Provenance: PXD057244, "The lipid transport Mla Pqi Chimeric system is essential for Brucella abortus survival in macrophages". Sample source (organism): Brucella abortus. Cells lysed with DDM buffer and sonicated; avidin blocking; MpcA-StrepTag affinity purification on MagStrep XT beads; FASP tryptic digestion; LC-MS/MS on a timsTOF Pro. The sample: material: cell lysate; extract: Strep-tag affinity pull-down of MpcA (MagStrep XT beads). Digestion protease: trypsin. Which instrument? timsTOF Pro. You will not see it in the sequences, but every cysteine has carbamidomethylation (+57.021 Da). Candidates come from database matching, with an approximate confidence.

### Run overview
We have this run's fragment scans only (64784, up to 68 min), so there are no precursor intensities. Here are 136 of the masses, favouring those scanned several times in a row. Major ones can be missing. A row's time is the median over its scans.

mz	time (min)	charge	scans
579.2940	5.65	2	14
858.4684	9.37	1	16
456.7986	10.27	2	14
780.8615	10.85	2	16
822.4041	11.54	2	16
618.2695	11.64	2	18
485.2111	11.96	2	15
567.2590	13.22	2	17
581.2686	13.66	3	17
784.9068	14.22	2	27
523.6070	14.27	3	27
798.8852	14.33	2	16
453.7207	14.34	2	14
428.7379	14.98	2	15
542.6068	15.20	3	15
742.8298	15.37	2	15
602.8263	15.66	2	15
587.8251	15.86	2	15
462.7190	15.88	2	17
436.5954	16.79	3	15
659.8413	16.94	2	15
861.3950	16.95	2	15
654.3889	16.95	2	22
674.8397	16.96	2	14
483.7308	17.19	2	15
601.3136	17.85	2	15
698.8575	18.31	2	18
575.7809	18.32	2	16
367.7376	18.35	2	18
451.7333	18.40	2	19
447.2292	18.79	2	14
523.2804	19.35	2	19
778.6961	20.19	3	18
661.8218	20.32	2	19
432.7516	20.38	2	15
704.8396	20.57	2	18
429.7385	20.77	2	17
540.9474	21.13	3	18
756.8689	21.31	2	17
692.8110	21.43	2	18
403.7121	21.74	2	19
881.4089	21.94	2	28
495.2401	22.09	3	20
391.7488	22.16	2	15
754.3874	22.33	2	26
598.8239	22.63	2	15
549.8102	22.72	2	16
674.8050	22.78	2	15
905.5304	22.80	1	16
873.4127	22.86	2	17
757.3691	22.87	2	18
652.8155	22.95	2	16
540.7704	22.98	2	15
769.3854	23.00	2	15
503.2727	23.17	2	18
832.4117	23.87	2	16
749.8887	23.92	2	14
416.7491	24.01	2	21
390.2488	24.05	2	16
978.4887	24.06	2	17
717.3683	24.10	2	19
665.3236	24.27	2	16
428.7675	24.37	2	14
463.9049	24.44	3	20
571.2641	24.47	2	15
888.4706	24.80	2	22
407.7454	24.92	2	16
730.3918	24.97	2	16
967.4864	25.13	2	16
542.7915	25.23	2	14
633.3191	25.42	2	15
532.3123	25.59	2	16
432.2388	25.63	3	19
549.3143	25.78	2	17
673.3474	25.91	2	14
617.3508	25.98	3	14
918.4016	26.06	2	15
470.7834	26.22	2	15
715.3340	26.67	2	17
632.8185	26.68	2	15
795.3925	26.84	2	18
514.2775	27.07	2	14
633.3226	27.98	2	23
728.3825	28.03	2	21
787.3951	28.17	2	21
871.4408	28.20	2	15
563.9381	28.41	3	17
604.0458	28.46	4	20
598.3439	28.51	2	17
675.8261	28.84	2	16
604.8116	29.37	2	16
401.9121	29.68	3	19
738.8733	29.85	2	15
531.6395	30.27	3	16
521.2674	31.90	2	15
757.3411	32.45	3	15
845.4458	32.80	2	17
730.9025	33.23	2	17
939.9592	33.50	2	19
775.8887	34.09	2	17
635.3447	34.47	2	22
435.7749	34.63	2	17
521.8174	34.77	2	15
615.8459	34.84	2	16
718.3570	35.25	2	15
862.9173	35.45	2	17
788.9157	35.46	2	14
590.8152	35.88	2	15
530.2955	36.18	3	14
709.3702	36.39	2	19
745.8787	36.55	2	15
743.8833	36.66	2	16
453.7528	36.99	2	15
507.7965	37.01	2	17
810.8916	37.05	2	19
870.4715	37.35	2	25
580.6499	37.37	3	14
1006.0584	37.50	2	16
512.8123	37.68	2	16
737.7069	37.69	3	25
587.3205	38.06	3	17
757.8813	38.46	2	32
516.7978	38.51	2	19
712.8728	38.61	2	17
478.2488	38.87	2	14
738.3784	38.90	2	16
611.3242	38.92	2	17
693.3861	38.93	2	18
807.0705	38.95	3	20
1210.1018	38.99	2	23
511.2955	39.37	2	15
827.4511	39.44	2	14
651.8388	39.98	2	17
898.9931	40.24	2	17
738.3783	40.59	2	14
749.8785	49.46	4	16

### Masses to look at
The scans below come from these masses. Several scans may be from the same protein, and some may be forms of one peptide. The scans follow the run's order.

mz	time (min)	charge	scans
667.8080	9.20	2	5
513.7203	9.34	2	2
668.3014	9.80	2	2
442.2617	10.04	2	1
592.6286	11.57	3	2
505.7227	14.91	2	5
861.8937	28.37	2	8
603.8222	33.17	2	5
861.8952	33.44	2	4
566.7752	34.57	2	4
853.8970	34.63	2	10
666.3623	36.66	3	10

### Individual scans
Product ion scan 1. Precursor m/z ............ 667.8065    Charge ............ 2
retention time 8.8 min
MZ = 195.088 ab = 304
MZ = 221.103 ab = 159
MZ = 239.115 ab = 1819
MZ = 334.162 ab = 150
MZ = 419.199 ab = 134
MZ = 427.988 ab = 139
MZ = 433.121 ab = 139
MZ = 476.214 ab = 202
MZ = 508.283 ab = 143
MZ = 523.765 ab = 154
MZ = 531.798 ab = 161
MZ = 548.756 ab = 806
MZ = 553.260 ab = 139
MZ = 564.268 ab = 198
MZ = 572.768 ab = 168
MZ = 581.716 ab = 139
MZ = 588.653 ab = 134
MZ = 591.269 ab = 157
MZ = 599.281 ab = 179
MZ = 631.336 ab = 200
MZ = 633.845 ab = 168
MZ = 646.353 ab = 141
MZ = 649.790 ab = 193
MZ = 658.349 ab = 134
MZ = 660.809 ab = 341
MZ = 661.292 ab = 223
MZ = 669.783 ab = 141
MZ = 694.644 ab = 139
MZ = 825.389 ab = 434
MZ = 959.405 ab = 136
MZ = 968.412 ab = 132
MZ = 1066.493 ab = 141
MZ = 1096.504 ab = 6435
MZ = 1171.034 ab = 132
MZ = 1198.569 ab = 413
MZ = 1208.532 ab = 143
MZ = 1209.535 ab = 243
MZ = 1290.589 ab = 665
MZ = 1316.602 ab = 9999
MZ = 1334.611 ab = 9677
Assigned peaks:
825.389,y7+
1096.504,y10+ +PSS
548.756,y10++
599.281,y11++ +T
239.115,b2+ +HT
661.292,y6-NH3+
221.103,b2-H2O+
1334.611,precursor+
Candidates, best first:
1. HTPSSFNSQSSR	fairly confident
Source protein: Nitroreductase domain-containing protein (BruAb2_0725, Q577Q3)

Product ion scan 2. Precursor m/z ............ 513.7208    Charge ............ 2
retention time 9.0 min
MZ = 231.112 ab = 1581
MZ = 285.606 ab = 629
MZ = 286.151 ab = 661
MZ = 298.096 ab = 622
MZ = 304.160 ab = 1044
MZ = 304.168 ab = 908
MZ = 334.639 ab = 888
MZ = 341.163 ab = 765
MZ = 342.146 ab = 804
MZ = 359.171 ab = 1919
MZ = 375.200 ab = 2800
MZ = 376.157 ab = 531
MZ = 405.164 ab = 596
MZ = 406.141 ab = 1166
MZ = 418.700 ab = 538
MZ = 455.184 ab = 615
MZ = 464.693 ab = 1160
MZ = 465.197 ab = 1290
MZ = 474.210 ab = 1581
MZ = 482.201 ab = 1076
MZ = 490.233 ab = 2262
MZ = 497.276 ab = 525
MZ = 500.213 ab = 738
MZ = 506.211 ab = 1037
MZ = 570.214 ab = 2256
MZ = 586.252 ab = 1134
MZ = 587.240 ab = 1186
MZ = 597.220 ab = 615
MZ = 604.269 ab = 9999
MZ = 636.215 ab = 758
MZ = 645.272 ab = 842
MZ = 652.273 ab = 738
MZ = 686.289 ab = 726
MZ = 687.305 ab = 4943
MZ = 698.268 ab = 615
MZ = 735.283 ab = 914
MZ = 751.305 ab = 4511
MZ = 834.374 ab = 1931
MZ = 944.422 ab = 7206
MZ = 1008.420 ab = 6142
Assigned peaks:
304.160,y2+ +ER
375.200,y3+ +A
604.269,y5+ +ND
751.305,y6+ +M(+15.99)
376.157,y6++
286.151,y2-H2O+
587.240,y5-NH3+
687.305,y6-CH4SO+
834.374,y7-CH4SO+
359.171,b3-CH4SO+
405.164,b3-H2O+
406.141,b3-NH3+
Candidates, best first:
1. QFM(+15.99)NDAER	confident
Source protein: Nitroreductase domain-containing protein (BruAb2_0725, Q577Q3)

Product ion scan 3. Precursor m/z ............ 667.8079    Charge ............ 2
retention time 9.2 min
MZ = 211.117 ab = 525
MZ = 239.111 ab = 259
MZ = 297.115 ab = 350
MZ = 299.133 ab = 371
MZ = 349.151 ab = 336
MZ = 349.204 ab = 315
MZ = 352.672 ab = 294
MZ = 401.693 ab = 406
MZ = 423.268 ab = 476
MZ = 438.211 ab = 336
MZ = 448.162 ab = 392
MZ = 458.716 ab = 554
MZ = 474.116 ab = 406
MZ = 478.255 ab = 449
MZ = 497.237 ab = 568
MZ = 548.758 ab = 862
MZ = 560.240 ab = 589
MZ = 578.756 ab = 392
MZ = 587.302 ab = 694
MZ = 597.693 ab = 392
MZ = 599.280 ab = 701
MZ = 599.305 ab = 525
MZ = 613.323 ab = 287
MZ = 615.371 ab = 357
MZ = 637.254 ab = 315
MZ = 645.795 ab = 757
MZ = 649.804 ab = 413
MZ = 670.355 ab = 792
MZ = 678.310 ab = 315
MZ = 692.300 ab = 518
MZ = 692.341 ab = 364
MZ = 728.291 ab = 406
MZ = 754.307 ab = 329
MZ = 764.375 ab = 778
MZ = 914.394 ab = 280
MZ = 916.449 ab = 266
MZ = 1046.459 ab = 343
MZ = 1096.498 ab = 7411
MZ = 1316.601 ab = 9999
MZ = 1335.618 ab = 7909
The same precursor as scan 1 and at about the same time. Shared peaks include that scan's b2+, y10+, y10++ and y11++.
Assigned peaks:
678.310,y6+
1096.498,y10+
548.758,y10++
599.280,y11++ +T
239.111,b2+ +HT
754.307,b7-NH3+
211.117,a2+
349.151,internal SFN
Candidates, best first:
1. HTPSSFNSQSSR	fairly confident
Source protein: Nitroreductase domain-containing protein (BruAb2_0725, Q577Q3)

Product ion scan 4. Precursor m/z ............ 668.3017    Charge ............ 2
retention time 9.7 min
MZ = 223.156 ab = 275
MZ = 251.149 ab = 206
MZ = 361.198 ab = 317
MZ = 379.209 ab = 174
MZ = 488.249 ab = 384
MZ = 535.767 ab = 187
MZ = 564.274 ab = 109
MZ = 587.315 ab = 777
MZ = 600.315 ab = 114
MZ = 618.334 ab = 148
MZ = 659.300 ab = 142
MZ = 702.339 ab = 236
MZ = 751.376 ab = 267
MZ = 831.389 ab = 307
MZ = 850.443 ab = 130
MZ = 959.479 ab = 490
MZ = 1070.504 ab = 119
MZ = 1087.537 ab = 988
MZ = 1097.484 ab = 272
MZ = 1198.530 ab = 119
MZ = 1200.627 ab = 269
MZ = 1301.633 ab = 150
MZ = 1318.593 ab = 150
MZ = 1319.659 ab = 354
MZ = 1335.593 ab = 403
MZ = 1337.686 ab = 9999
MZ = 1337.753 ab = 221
Assigned peaks:
564.274,y5+
1097.484,y10+
1198.530,y11+ +T
659.300,precursor-H2O++
1335.593,precursor+
Candidates, best first:
1. HTPSSFN(+0.98)SQSSR	leaning
Source protein: Nitroreductase domain-containing protein (BruAb2_0725, Q577Q3), if the peptide is right

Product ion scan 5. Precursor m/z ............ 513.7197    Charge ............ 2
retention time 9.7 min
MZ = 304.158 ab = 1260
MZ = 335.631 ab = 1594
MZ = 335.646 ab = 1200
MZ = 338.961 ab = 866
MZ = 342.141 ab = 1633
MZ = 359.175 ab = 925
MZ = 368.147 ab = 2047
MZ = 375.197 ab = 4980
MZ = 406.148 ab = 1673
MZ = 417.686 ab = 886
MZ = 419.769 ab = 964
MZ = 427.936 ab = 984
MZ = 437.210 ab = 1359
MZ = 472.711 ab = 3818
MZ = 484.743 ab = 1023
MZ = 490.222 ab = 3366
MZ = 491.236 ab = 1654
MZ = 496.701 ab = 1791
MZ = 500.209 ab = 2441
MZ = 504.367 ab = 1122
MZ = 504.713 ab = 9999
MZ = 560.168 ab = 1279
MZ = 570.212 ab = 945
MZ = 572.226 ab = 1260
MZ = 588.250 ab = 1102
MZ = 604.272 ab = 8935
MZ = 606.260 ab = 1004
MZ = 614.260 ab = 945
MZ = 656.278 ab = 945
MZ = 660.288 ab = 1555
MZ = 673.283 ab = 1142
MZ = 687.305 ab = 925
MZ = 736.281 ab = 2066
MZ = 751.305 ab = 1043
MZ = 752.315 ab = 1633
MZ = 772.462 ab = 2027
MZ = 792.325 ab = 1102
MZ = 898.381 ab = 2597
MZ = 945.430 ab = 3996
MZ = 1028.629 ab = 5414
The same precursor as scan 2. Shared peaks include that scan's y2+, y3+, y5+ and y6+.
Assigned peaks:
304.158,y2+ +ER
375.197,y3+ +A
490.222,y4+ +D
604.272,y5+ +N
751.305,y6+ +M(+15.99)
898.381,y7+ +F
687.305,y6-CH4SO+
406.148,b3-NH3+
504.713,precursor-H2O++
Candidates, best first:
1. QFM(+15.99)NDAER	confident
Source protein: Nitroreductase domain-containing protein (BruAb2_0725, Q577Q3)

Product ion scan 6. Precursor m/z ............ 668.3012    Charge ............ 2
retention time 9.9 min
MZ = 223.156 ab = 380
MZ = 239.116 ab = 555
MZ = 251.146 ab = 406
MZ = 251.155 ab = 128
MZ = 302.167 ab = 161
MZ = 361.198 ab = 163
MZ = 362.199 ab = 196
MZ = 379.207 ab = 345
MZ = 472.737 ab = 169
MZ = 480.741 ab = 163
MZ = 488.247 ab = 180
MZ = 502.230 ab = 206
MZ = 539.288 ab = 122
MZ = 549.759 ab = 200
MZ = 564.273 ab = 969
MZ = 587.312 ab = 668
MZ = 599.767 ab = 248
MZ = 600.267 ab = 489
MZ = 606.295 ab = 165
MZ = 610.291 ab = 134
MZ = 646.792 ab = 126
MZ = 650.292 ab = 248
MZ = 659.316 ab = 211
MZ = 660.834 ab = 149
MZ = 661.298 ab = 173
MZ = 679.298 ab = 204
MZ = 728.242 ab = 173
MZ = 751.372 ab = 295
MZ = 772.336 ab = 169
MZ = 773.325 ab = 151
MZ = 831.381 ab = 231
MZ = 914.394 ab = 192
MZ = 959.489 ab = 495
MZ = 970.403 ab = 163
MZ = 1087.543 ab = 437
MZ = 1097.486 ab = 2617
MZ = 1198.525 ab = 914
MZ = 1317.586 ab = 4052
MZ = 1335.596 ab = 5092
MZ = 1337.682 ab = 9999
Against scan 3, the neutral mass is about 0.99 Da heavier. Shared peaks include that scan's b2+. Moved by the same mass, divided by the ion's charge: scan 3's y6+ to 679.298, y10+ to 1097.486, y11++ to 599.767.
Assigned peaks:
564.273,y5+
679.298,y6+ +N(+0.98)
1097.486,y10+
1198.525,y11+ +T
599.767,y11++
239.116,b2+ +HT
772.336,b7+
661.298,y6-H2O+
970.403,b9-NH3+
1335.596,precursor+
Candidates, best first:
1. HTPSSFN(+0.98)SQSSR	leaning
Source protein: Nitroreductase domain-containing protein (BruAb2_0725, Q577Q3), if the peptide is right

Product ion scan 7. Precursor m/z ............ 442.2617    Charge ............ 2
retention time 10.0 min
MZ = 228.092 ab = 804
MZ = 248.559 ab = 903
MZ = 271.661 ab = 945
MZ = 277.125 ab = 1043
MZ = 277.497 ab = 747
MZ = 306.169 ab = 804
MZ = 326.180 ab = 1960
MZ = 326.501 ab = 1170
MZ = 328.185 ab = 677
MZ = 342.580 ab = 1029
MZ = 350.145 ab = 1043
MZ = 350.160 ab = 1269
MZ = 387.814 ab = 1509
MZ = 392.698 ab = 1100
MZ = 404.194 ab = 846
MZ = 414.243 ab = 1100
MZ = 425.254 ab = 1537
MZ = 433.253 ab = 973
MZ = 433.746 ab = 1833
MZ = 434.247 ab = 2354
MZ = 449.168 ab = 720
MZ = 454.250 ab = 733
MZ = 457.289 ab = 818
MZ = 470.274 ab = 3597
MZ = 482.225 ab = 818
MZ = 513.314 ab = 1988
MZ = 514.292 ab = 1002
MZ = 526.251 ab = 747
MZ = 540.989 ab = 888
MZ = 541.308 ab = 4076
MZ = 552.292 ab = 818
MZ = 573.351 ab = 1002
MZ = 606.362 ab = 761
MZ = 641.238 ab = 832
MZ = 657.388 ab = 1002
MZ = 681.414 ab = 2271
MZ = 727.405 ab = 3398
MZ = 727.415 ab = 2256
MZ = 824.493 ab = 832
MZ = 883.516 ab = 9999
Assigned peaks: no ion series assigned
Candidates, best first: no peptide assigned

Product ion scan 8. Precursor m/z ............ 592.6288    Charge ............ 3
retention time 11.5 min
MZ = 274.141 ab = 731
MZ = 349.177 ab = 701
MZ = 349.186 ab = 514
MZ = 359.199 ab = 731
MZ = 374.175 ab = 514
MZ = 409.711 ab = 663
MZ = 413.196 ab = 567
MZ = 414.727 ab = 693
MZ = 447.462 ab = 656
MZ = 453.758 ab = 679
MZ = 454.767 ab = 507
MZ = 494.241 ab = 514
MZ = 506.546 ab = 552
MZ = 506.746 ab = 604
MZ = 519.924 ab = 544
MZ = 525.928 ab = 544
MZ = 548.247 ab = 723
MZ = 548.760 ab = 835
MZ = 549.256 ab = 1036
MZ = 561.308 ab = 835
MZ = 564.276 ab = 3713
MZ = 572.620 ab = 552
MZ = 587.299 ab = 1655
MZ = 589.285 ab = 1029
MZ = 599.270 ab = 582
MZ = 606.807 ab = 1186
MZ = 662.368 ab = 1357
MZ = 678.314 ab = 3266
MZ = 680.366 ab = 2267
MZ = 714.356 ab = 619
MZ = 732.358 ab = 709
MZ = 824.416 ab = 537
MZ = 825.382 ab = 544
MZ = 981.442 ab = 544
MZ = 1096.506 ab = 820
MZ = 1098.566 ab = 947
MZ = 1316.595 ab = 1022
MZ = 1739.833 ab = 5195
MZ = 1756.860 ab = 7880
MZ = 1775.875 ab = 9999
Against scan 3, this peptide measures about 441.26 Da heavier. The peaks in common include scan 3's y6+, y10+, y10++ and y11++. Moved by the same mass: scan 3's b2+ to 680.366 (b6+ here).
Assigned peaks:
349.186,y3+ +SSR
564.276,y5+ +SQ
678.314,y6+ +N
825.382,y7+ +F
413.196,y7++
1096.506,y10+ +PSS
548.760,y10++
599.270,y11++ +T
680.366,b6+
1098.566,b10+
606.807,b11++ +N
714.356,b13++ +SQ
981.442,y9-H2O+
1316.595,y12-H2O+
561.308,b5-H2O+
662.368,b6-H2O+
1775.875,precursor+
Candidates, best first:
1. EAIKHTPSSFNSQSSR	fairly confident
Source protein: Nitroreductase domain-containing protein (BruAb2_0725, Q577Q3)

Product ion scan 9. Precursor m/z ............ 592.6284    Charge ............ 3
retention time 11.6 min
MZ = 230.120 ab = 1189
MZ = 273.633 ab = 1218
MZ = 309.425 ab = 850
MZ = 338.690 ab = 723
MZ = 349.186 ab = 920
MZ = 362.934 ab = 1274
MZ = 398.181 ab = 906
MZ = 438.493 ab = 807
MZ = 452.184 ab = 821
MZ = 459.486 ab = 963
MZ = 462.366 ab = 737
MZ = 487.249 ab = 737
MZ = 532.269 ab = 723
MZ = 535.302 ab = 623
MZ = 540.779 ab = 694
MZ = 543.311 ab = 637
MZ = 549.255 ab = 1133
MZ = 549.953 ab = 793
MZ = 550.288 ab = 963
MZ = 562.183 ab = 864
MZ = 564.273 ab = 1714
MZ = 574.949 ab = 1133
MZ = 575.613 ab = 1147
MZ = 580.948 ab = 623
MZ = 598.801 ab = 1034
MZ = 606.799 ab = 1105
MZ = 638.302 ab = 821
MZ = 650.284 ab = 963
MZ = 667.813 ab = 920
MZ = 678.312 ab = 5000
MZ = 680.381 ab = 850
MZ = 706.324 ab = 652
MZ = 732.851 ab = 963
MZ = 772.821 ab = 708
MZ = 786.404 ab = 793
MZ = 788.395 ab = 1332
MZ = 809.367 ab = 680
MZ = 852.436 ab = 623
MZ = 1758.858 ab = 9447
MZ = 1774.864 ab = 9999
The same precursor as scan 8 and at about the same time. Recurring here: scan 8's b6+, b11++, y3+, y5+ and y6+.
Assigned peaks:
349.186,y3+ +SSR
564.273,y5+ +SQ
678.312,y6+ +N
667.813,y12++
788.395,y14++ +IK
680.381,b6+
606.799,b11++
230.120,y4-H2O++
273.633,y5-H2O++
540.779,b10-H2O++
Candidates, best first:
1. EAIKHTPSSFNSQSSR	fairly confident
Source protein: Nitroreductase domain-containing protein (BruAb2_0725, Q577Q3)

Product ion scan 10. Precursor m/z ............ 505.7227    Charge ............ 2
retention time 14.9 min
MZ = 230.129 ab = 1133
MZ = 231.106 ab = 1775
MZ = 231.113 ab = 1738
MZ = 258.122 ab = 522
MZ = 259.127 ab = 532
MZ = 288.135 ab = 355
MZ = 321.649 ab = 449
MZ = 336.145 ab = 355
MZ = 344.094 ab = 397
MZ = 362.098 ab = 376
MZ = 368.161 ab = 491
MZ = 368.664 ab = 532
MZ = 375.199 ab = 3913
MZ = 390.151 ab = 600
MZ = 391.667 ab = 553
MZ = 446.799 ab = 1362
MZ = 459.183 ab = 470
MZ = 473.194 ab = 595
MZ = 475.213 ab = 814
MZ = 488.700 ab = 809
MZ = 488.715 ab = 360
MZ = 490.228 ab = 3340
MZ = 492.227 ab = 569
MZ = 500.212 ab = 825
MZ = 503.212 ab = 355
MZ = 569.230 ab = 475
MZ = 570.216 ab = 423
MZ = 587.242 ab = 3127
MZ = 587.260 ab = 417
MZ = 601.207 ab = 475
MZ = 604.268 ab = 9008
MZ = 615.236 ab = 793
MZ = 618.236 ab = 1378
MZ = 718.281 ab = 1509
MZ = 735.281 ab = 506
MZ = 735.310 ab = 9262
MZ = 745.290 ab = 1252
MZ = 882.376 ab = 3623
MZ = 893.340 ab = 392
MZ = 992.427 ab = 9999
Against scan 5, the neutral mass is about 15.99 Da lighter. Shared peaks include that scan's y3+, y4+ and y5+. Shifted by that mass: scan 5's y6+ to 735.310, y7+ to 882.376.
Assigned peaks:
375.199,y3+ +AER
490.228,y4+ +D
604.268,y5+ +N
735.310,y6+ +M
368.161,y6++
882.376,y7+ +F
473.194,y4-NH3+
587.242,y5-NH3+
718.281,y6-NH3+
258.122,b2-H2O+
390.151,b3-NH3+
503.212,b4-H2O+
618.236,b5-H2O+
Candidates, best first:
1. QFMNDAER	confident
Source protein: Nitroreductase domain-containing protein (BruAb2_0725, Q577Q3)

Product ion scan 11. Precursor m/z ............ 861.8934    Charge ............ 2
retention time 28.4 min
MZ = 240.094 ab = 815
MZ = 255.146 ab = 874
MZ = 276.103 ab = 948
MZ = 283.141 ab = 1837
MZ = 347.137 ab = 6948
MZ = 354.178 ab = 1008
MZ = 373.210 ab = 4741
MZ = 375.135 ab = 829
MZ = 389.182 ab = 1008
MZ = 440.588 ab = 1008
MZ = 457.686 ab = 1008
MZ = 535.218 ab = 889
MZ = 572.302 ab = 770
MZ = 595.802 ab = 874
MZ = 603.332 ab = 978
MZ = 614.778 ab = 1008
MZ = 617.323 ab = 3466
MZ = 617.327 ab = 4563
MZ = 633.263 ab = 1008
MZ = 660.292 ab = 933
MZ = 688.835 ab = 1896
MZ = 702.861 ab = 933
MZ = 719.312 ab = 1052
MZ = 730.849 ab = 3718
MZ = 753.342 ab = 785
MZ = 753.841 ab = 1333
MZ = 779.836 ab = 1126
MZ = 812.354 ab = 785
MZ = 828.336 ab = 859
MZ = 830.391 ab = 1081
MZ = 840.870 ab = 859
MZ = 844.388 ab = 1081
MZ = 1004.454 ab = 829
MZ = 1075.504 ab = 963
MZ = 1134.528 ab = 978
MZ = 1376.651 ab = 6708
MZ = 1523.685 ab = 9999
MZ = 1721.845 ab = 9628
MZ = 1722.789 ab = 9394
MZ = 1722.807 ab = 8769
Assigned peaks:
373.210,y3+ +PEK
617.327,y5+ +PF
1075.504,y9+
1376.651,y12+ +PFG
688.835,y12++
1523.685,y13+ +M(+15.99)
347.137,b3+ +AQM(+15.99)
753.342,y13-H2O++
753.841,y13-NH3++
283.141,b3-CH4SO+
1722.789,precursor+
389.182,internal PFGS
Candidates, best first:
1. AQM(+15.99)PFGSNEQPFPEK	fairly confident
Source protein: Nitroreductase domain-containing protein (BruAb2_0725, Q577Q3)

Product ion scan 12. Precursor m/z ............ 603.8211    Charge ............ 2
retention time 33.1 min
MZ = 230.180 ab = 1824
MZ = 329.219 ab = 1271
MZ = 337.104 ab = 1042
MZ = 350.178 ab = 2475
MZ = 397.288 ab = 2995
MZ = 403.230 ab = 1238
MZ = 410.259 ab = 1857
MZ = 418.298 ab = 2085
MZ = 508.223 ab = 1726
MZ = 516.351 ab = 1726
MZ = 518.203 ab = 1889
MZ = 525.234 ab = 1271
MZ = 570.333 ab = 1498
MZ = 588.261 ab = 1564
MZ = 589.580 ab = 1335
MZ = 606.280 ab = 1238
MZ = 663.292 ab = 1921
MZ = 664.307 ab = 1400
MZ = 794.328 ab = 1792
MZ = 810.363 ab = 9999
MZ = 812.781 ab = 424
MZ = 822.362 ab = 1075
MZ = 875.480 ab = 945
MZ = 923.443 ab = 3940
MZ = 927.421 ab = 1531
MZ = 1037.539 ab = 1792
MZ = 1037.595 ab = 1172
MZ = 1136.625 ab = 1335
Assigned peaks:
606.280,y5+
663.292,y6+ +G
810.363,y7+ +F
923.443,y8+ +L
397.288,b4+
588.261,y5-H2O+
Candidates, best first:
1. AVILFGQESDK	fairly confident
Source protein: Nitroreductase domain-containing protein (BruAb2_0725, Q577Q3)

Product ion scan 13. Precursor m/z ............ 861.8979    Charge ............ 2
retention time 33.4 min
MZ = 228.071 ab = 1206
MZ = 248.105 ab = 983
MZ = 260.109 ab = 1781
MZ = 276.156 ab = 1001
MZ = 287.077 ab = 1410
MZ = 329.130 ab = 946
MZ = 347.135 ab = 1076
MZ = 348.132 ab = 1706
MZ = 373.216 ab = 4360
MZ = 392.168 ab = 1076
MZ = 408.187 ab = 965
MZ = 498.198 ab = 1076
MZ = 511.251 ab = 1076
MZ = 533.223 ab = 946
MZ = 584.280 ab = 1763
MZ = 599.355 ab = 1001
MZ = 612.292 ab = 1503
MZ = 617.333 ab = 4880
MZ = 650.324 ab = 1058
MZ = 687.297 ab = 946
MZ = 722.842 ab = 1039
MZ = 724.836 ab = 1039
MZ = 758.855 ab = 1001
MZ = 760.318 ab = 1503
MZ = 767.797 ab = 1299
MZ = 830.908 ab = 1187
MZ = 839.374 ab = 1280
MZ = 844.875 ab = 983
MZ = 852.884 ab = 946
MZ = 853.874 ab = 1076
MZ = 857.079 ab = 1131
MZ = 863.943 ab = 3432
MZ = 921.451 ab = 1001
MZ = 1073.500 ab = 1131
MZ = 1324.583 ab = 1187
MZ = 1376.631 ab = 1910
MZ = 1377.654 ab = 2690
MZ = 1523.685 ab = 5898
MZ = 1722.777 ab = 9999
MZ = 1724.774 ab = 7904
Same precursor as scan 11, but 5 min later. The peaks in common include that scan's b3+, y3+, y5+, y12+ and y13+.
Assigned peaks:
276.156,y2+ +EK
373.216,y3+ +P
617.333,y5+ +PF
1376.631,y12+
1523.685,y13+ +M(+15.99)
347.135,b3+ +AQM(+15.99)
329.130,b3-H2O+
584.280,b6-CH4SO+
852.884,precursor-H2O++
1722.777,precursor+
Candidates, best first:
1. AQM(+15.99)PFGSNEQPFPEK	fairly confident
Source protein: Nitroreductase domain-containing protein (BruAb2_0725, Q577Q3)

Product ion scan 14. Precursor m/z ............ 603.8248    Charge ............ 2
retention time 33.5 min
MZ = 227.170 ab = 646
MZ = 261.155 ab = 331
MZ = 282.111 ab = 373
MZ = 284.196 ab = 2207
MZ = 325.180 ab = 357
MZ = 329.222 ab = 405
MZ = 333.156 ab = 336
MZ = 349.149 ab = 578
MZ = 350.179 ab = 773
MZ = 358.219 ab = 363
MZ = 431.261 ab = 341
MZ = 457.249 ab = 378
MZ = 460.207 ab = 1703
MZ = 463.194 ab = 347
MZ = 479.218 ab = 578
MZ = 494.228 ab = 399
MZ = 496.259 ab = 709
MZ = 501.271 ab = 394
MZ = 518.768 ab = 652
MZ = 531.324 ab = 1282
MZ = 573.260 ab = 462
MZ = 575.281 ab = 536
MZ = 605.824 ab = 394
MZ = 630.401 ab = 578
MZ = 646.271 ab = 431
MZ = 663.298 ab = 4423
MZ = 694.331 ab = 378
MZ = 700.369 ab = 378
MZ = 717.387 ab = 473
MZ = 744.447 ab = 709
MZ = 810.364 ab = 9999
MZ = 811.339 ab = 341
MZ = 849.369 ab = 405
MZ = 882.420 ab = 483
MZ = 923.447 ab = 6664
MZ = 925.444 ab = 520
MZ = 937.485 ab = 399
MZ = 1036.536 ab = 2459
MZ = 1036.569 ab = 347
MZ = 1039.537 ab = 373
Same precursor as scan 12 and at about the same time. The peaks in common include that scan's y6+, y7+ and y8+.
Assigned peaks:
663.298,y6+
810.364,y7+ +F
923.447,y8+ +L
1036.536,y9+ +I
518.768,y9++
284.196,b3+ +AVI
460.207,y4-H2O+
646.271,y6-NH3+
333.156,internal FGQ
Candidates, best first:
1. AVILFGQESDK	fairly confident
Source protein: Nitroreductase domain-containing protein (BruAb2_0725, Q577Q3)

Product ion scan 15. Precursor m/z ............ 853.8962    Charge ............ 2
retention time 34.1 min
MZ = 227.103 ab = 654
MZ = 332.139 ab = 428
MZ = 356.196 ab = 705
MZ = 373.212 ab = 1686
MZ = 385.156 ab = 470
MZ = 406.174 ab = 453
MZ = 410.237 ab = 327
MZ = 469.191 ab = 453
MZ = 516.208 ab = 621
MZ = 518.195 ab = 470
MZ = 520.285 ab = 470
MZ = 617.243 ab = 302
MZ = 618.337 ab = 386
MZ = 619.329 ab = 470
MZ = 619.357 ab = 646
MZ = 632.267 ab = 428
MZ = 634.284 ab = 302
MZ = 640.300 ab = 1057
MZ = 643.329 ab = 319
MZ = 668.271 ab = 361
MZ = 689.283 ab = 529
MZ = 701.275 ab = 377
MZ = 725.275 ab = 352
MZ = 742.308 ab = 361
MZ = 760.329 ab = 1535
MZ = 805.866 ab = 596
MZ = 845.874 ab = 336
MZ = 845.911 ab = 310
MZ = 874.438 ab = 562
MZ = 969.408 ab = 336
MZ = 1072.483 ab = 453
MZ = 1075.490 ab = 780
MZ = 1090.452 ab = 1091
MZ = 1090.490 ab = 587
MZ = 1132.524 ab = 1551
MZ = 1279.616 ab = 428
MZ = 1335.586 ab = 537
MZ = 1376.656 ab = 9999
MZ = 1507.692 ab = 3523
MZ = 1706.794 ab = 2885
Relative to scan 11, the neutral mass is about 15.99 Da lighter. The peaks in common include that scan's y3+, y9+ and y12+. Moved by the same mass: scan 11's y13+ to 1507.692.
Assigned peaks:
373.212,y3+ +PEK
520.285,y4+ +F
874.438,y7+ +EQP
1075.490,y9+ +SN
1132.524,y10+ +G
1279.616,y11+ +F
640.300,y11++
1376.656,y12+ +P
1507.692,y13+ +M
1090.452,b10+
1706.794,precursor+
227.103,internal PE
406.174,internal FGSN
632.267,internal PFGSNE
Candidates, best first:
1. AQMPFGSNEQPFPEK	confident
Source protein: Nitroreductase domain-containing protein (BruAb2_0725, Q577Q3)

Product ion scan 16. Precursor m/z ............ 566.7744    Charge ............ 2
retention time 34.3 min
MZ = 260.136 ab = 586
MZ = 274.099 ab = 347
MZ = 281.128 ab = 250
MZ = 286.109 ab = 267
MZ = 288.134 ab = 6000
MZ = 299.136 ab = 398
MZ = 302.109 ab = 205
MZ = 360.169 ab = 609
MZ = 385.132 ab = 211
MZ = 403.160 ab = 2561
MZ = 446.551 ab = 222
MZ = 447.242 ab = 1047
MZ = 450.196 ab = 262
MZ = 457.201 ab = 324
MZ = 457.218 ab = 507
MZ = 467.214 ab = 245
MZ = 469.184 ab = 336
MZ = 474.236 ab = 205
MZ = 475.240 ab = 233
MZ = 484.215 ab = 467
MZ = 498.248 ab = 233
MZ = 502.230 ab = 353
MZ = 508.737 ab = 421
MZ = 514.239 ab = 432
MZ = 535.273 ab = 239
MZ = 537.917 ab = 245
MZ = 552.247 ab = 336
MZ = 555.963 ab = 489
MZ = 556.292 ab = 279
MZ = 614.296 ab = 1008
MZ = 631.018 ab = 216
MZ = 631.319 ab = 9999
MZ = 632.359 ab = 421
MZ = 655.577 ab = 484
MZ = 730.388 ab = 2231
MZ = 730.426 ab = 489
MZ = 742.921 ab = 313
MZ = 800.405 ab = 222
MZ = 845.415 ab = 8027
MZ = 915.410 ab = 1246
Assigned peaks:
631.319,y5+
730.388,y6+ +V
845.415,y7+ +D
288.134,b2+ +TW
403.160,b3+ +D
502.230,b4+ +V
614.296,y5-NH3+
484.215,b4-H2O+
260.136,a2+
474.236,a4+
299.136,internal PSN
Candidates, best first:
1. TWDVPSNWK	confident
Source protein: Nitroreductase domain-containing protein (BruAb2_0725, Q577Q3)

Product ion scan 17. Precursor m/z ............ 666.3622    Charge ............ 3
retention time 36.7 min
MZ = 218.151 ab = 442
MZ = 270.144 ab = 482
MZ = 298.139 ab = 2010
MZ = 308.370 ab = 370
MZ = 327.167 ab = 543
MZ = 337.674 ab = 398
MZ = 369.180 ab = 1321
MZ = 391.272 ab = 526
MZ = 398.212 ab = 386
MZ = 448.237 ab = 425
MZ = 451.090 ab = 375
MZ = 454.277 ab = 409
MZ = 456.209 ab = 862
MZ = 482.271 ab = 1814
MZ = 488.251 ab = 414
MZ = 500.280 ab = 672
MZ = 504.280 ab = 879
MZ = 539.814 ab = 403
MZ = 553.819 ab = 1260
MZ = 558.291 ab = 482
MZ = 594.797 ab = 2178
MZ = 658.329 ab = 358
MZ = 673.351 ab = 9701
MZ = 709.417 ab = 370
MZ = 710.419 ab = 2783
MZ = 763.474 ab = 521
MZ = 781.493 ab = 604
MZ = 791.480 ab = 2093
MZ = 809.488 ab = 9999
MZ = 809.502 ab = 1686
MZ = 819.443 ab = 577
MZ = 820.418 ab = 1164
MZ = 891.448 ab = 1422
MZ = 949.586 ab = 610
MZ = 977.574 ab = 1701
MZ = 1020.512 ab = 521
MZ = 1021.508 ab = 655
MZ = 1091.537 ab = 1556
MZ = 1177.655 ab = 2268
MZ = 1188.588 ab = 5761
Assigned peaks:
218.151,y2+ +AK
448.237,y4+ +TE
673.351,y6+ +PQ
820.418,y7+ +F
891.448,y8+ +A
1091.537,y10+ +AE
1188.588,y11+ +P
594.797,y11++
500.280,b4+
710.419,b6+ +PI
809.488,b7+ +V
977.574,b9+ +PA
553.819,b10++ +E
1177.655,b11+ +A
558.291,y5-H2O+
482.271,b4-H2O+
791.480,b7-H2O+
781.493,a7+
949.586,a9+
298.139,internal PAE
327.167,internal PQT
456.209,internal PQTE
Candidates, best first:
1. ETLRPIVPAEAFPQTEAK	confident
Source protein: Nitroreductase domain-containing protein (BruAb2_0725, Q577Q3)

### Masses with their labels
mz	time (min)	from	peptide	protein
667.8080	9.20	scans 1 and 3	HTPSSFNSQSSR	Nitroreductase domain-containing protein (Q577Q3)
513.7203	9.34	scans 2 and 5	QFM(+15.99)NDAER	Nitroreductase domain-containing protein (Q577Q3)
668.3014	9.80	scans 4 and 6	HTPSSFN(+0.98)SQSSR (uncertain)	Nitroreductase domain-containing protein (Q577Q3), if the peptide is right
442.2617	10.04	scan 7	no label	-
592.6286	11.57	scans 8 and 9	EAIKHTPSSFNSQSSR	Nitroreductase domain-containing protein (Q577Q3)
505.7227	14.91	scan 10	QFMNDAER	Nitroreductase domain-containing protein (Q577Q3)
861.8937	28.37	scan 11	AQM(+15.99)PFGSNEQPFPEK	Nitroreductase domain-containing protein (Q577Q3)
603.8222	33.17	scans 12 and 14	AVILFGQESDK	Nitroreductase domain-containing protein (Q577Q3)
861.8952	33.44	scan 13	AQM(+15.99)PFGSNEQPFPEK	Nitroreductase domain-containing protein (Q577Q3)
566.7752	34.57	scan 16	TWDVPSNWK	Nitroreductase domain-containing protein (Q577Q3)
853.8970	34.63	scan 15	AQMPFGSNEQPFPEK	Nitroreductase domain-containing protein (Q577Q3)
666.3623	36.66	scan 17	ETLRPIVPAEAFPQTEAK	Nitroreductase domain-containing protein (Q577Q3)

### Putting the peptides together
- Scans 1, 2, 3, 5, 8, 9, 10, 11, 12, 13, 14, 15, 16 and 17: 7 peptides of Nitroreductase domain-containing protein (BruAb2_0725, Q577Q3). These scans cover residues 35-61, 68-85, 161-169 and 172-194 of its 199 residues. Scans 4 and 6 may belong here too.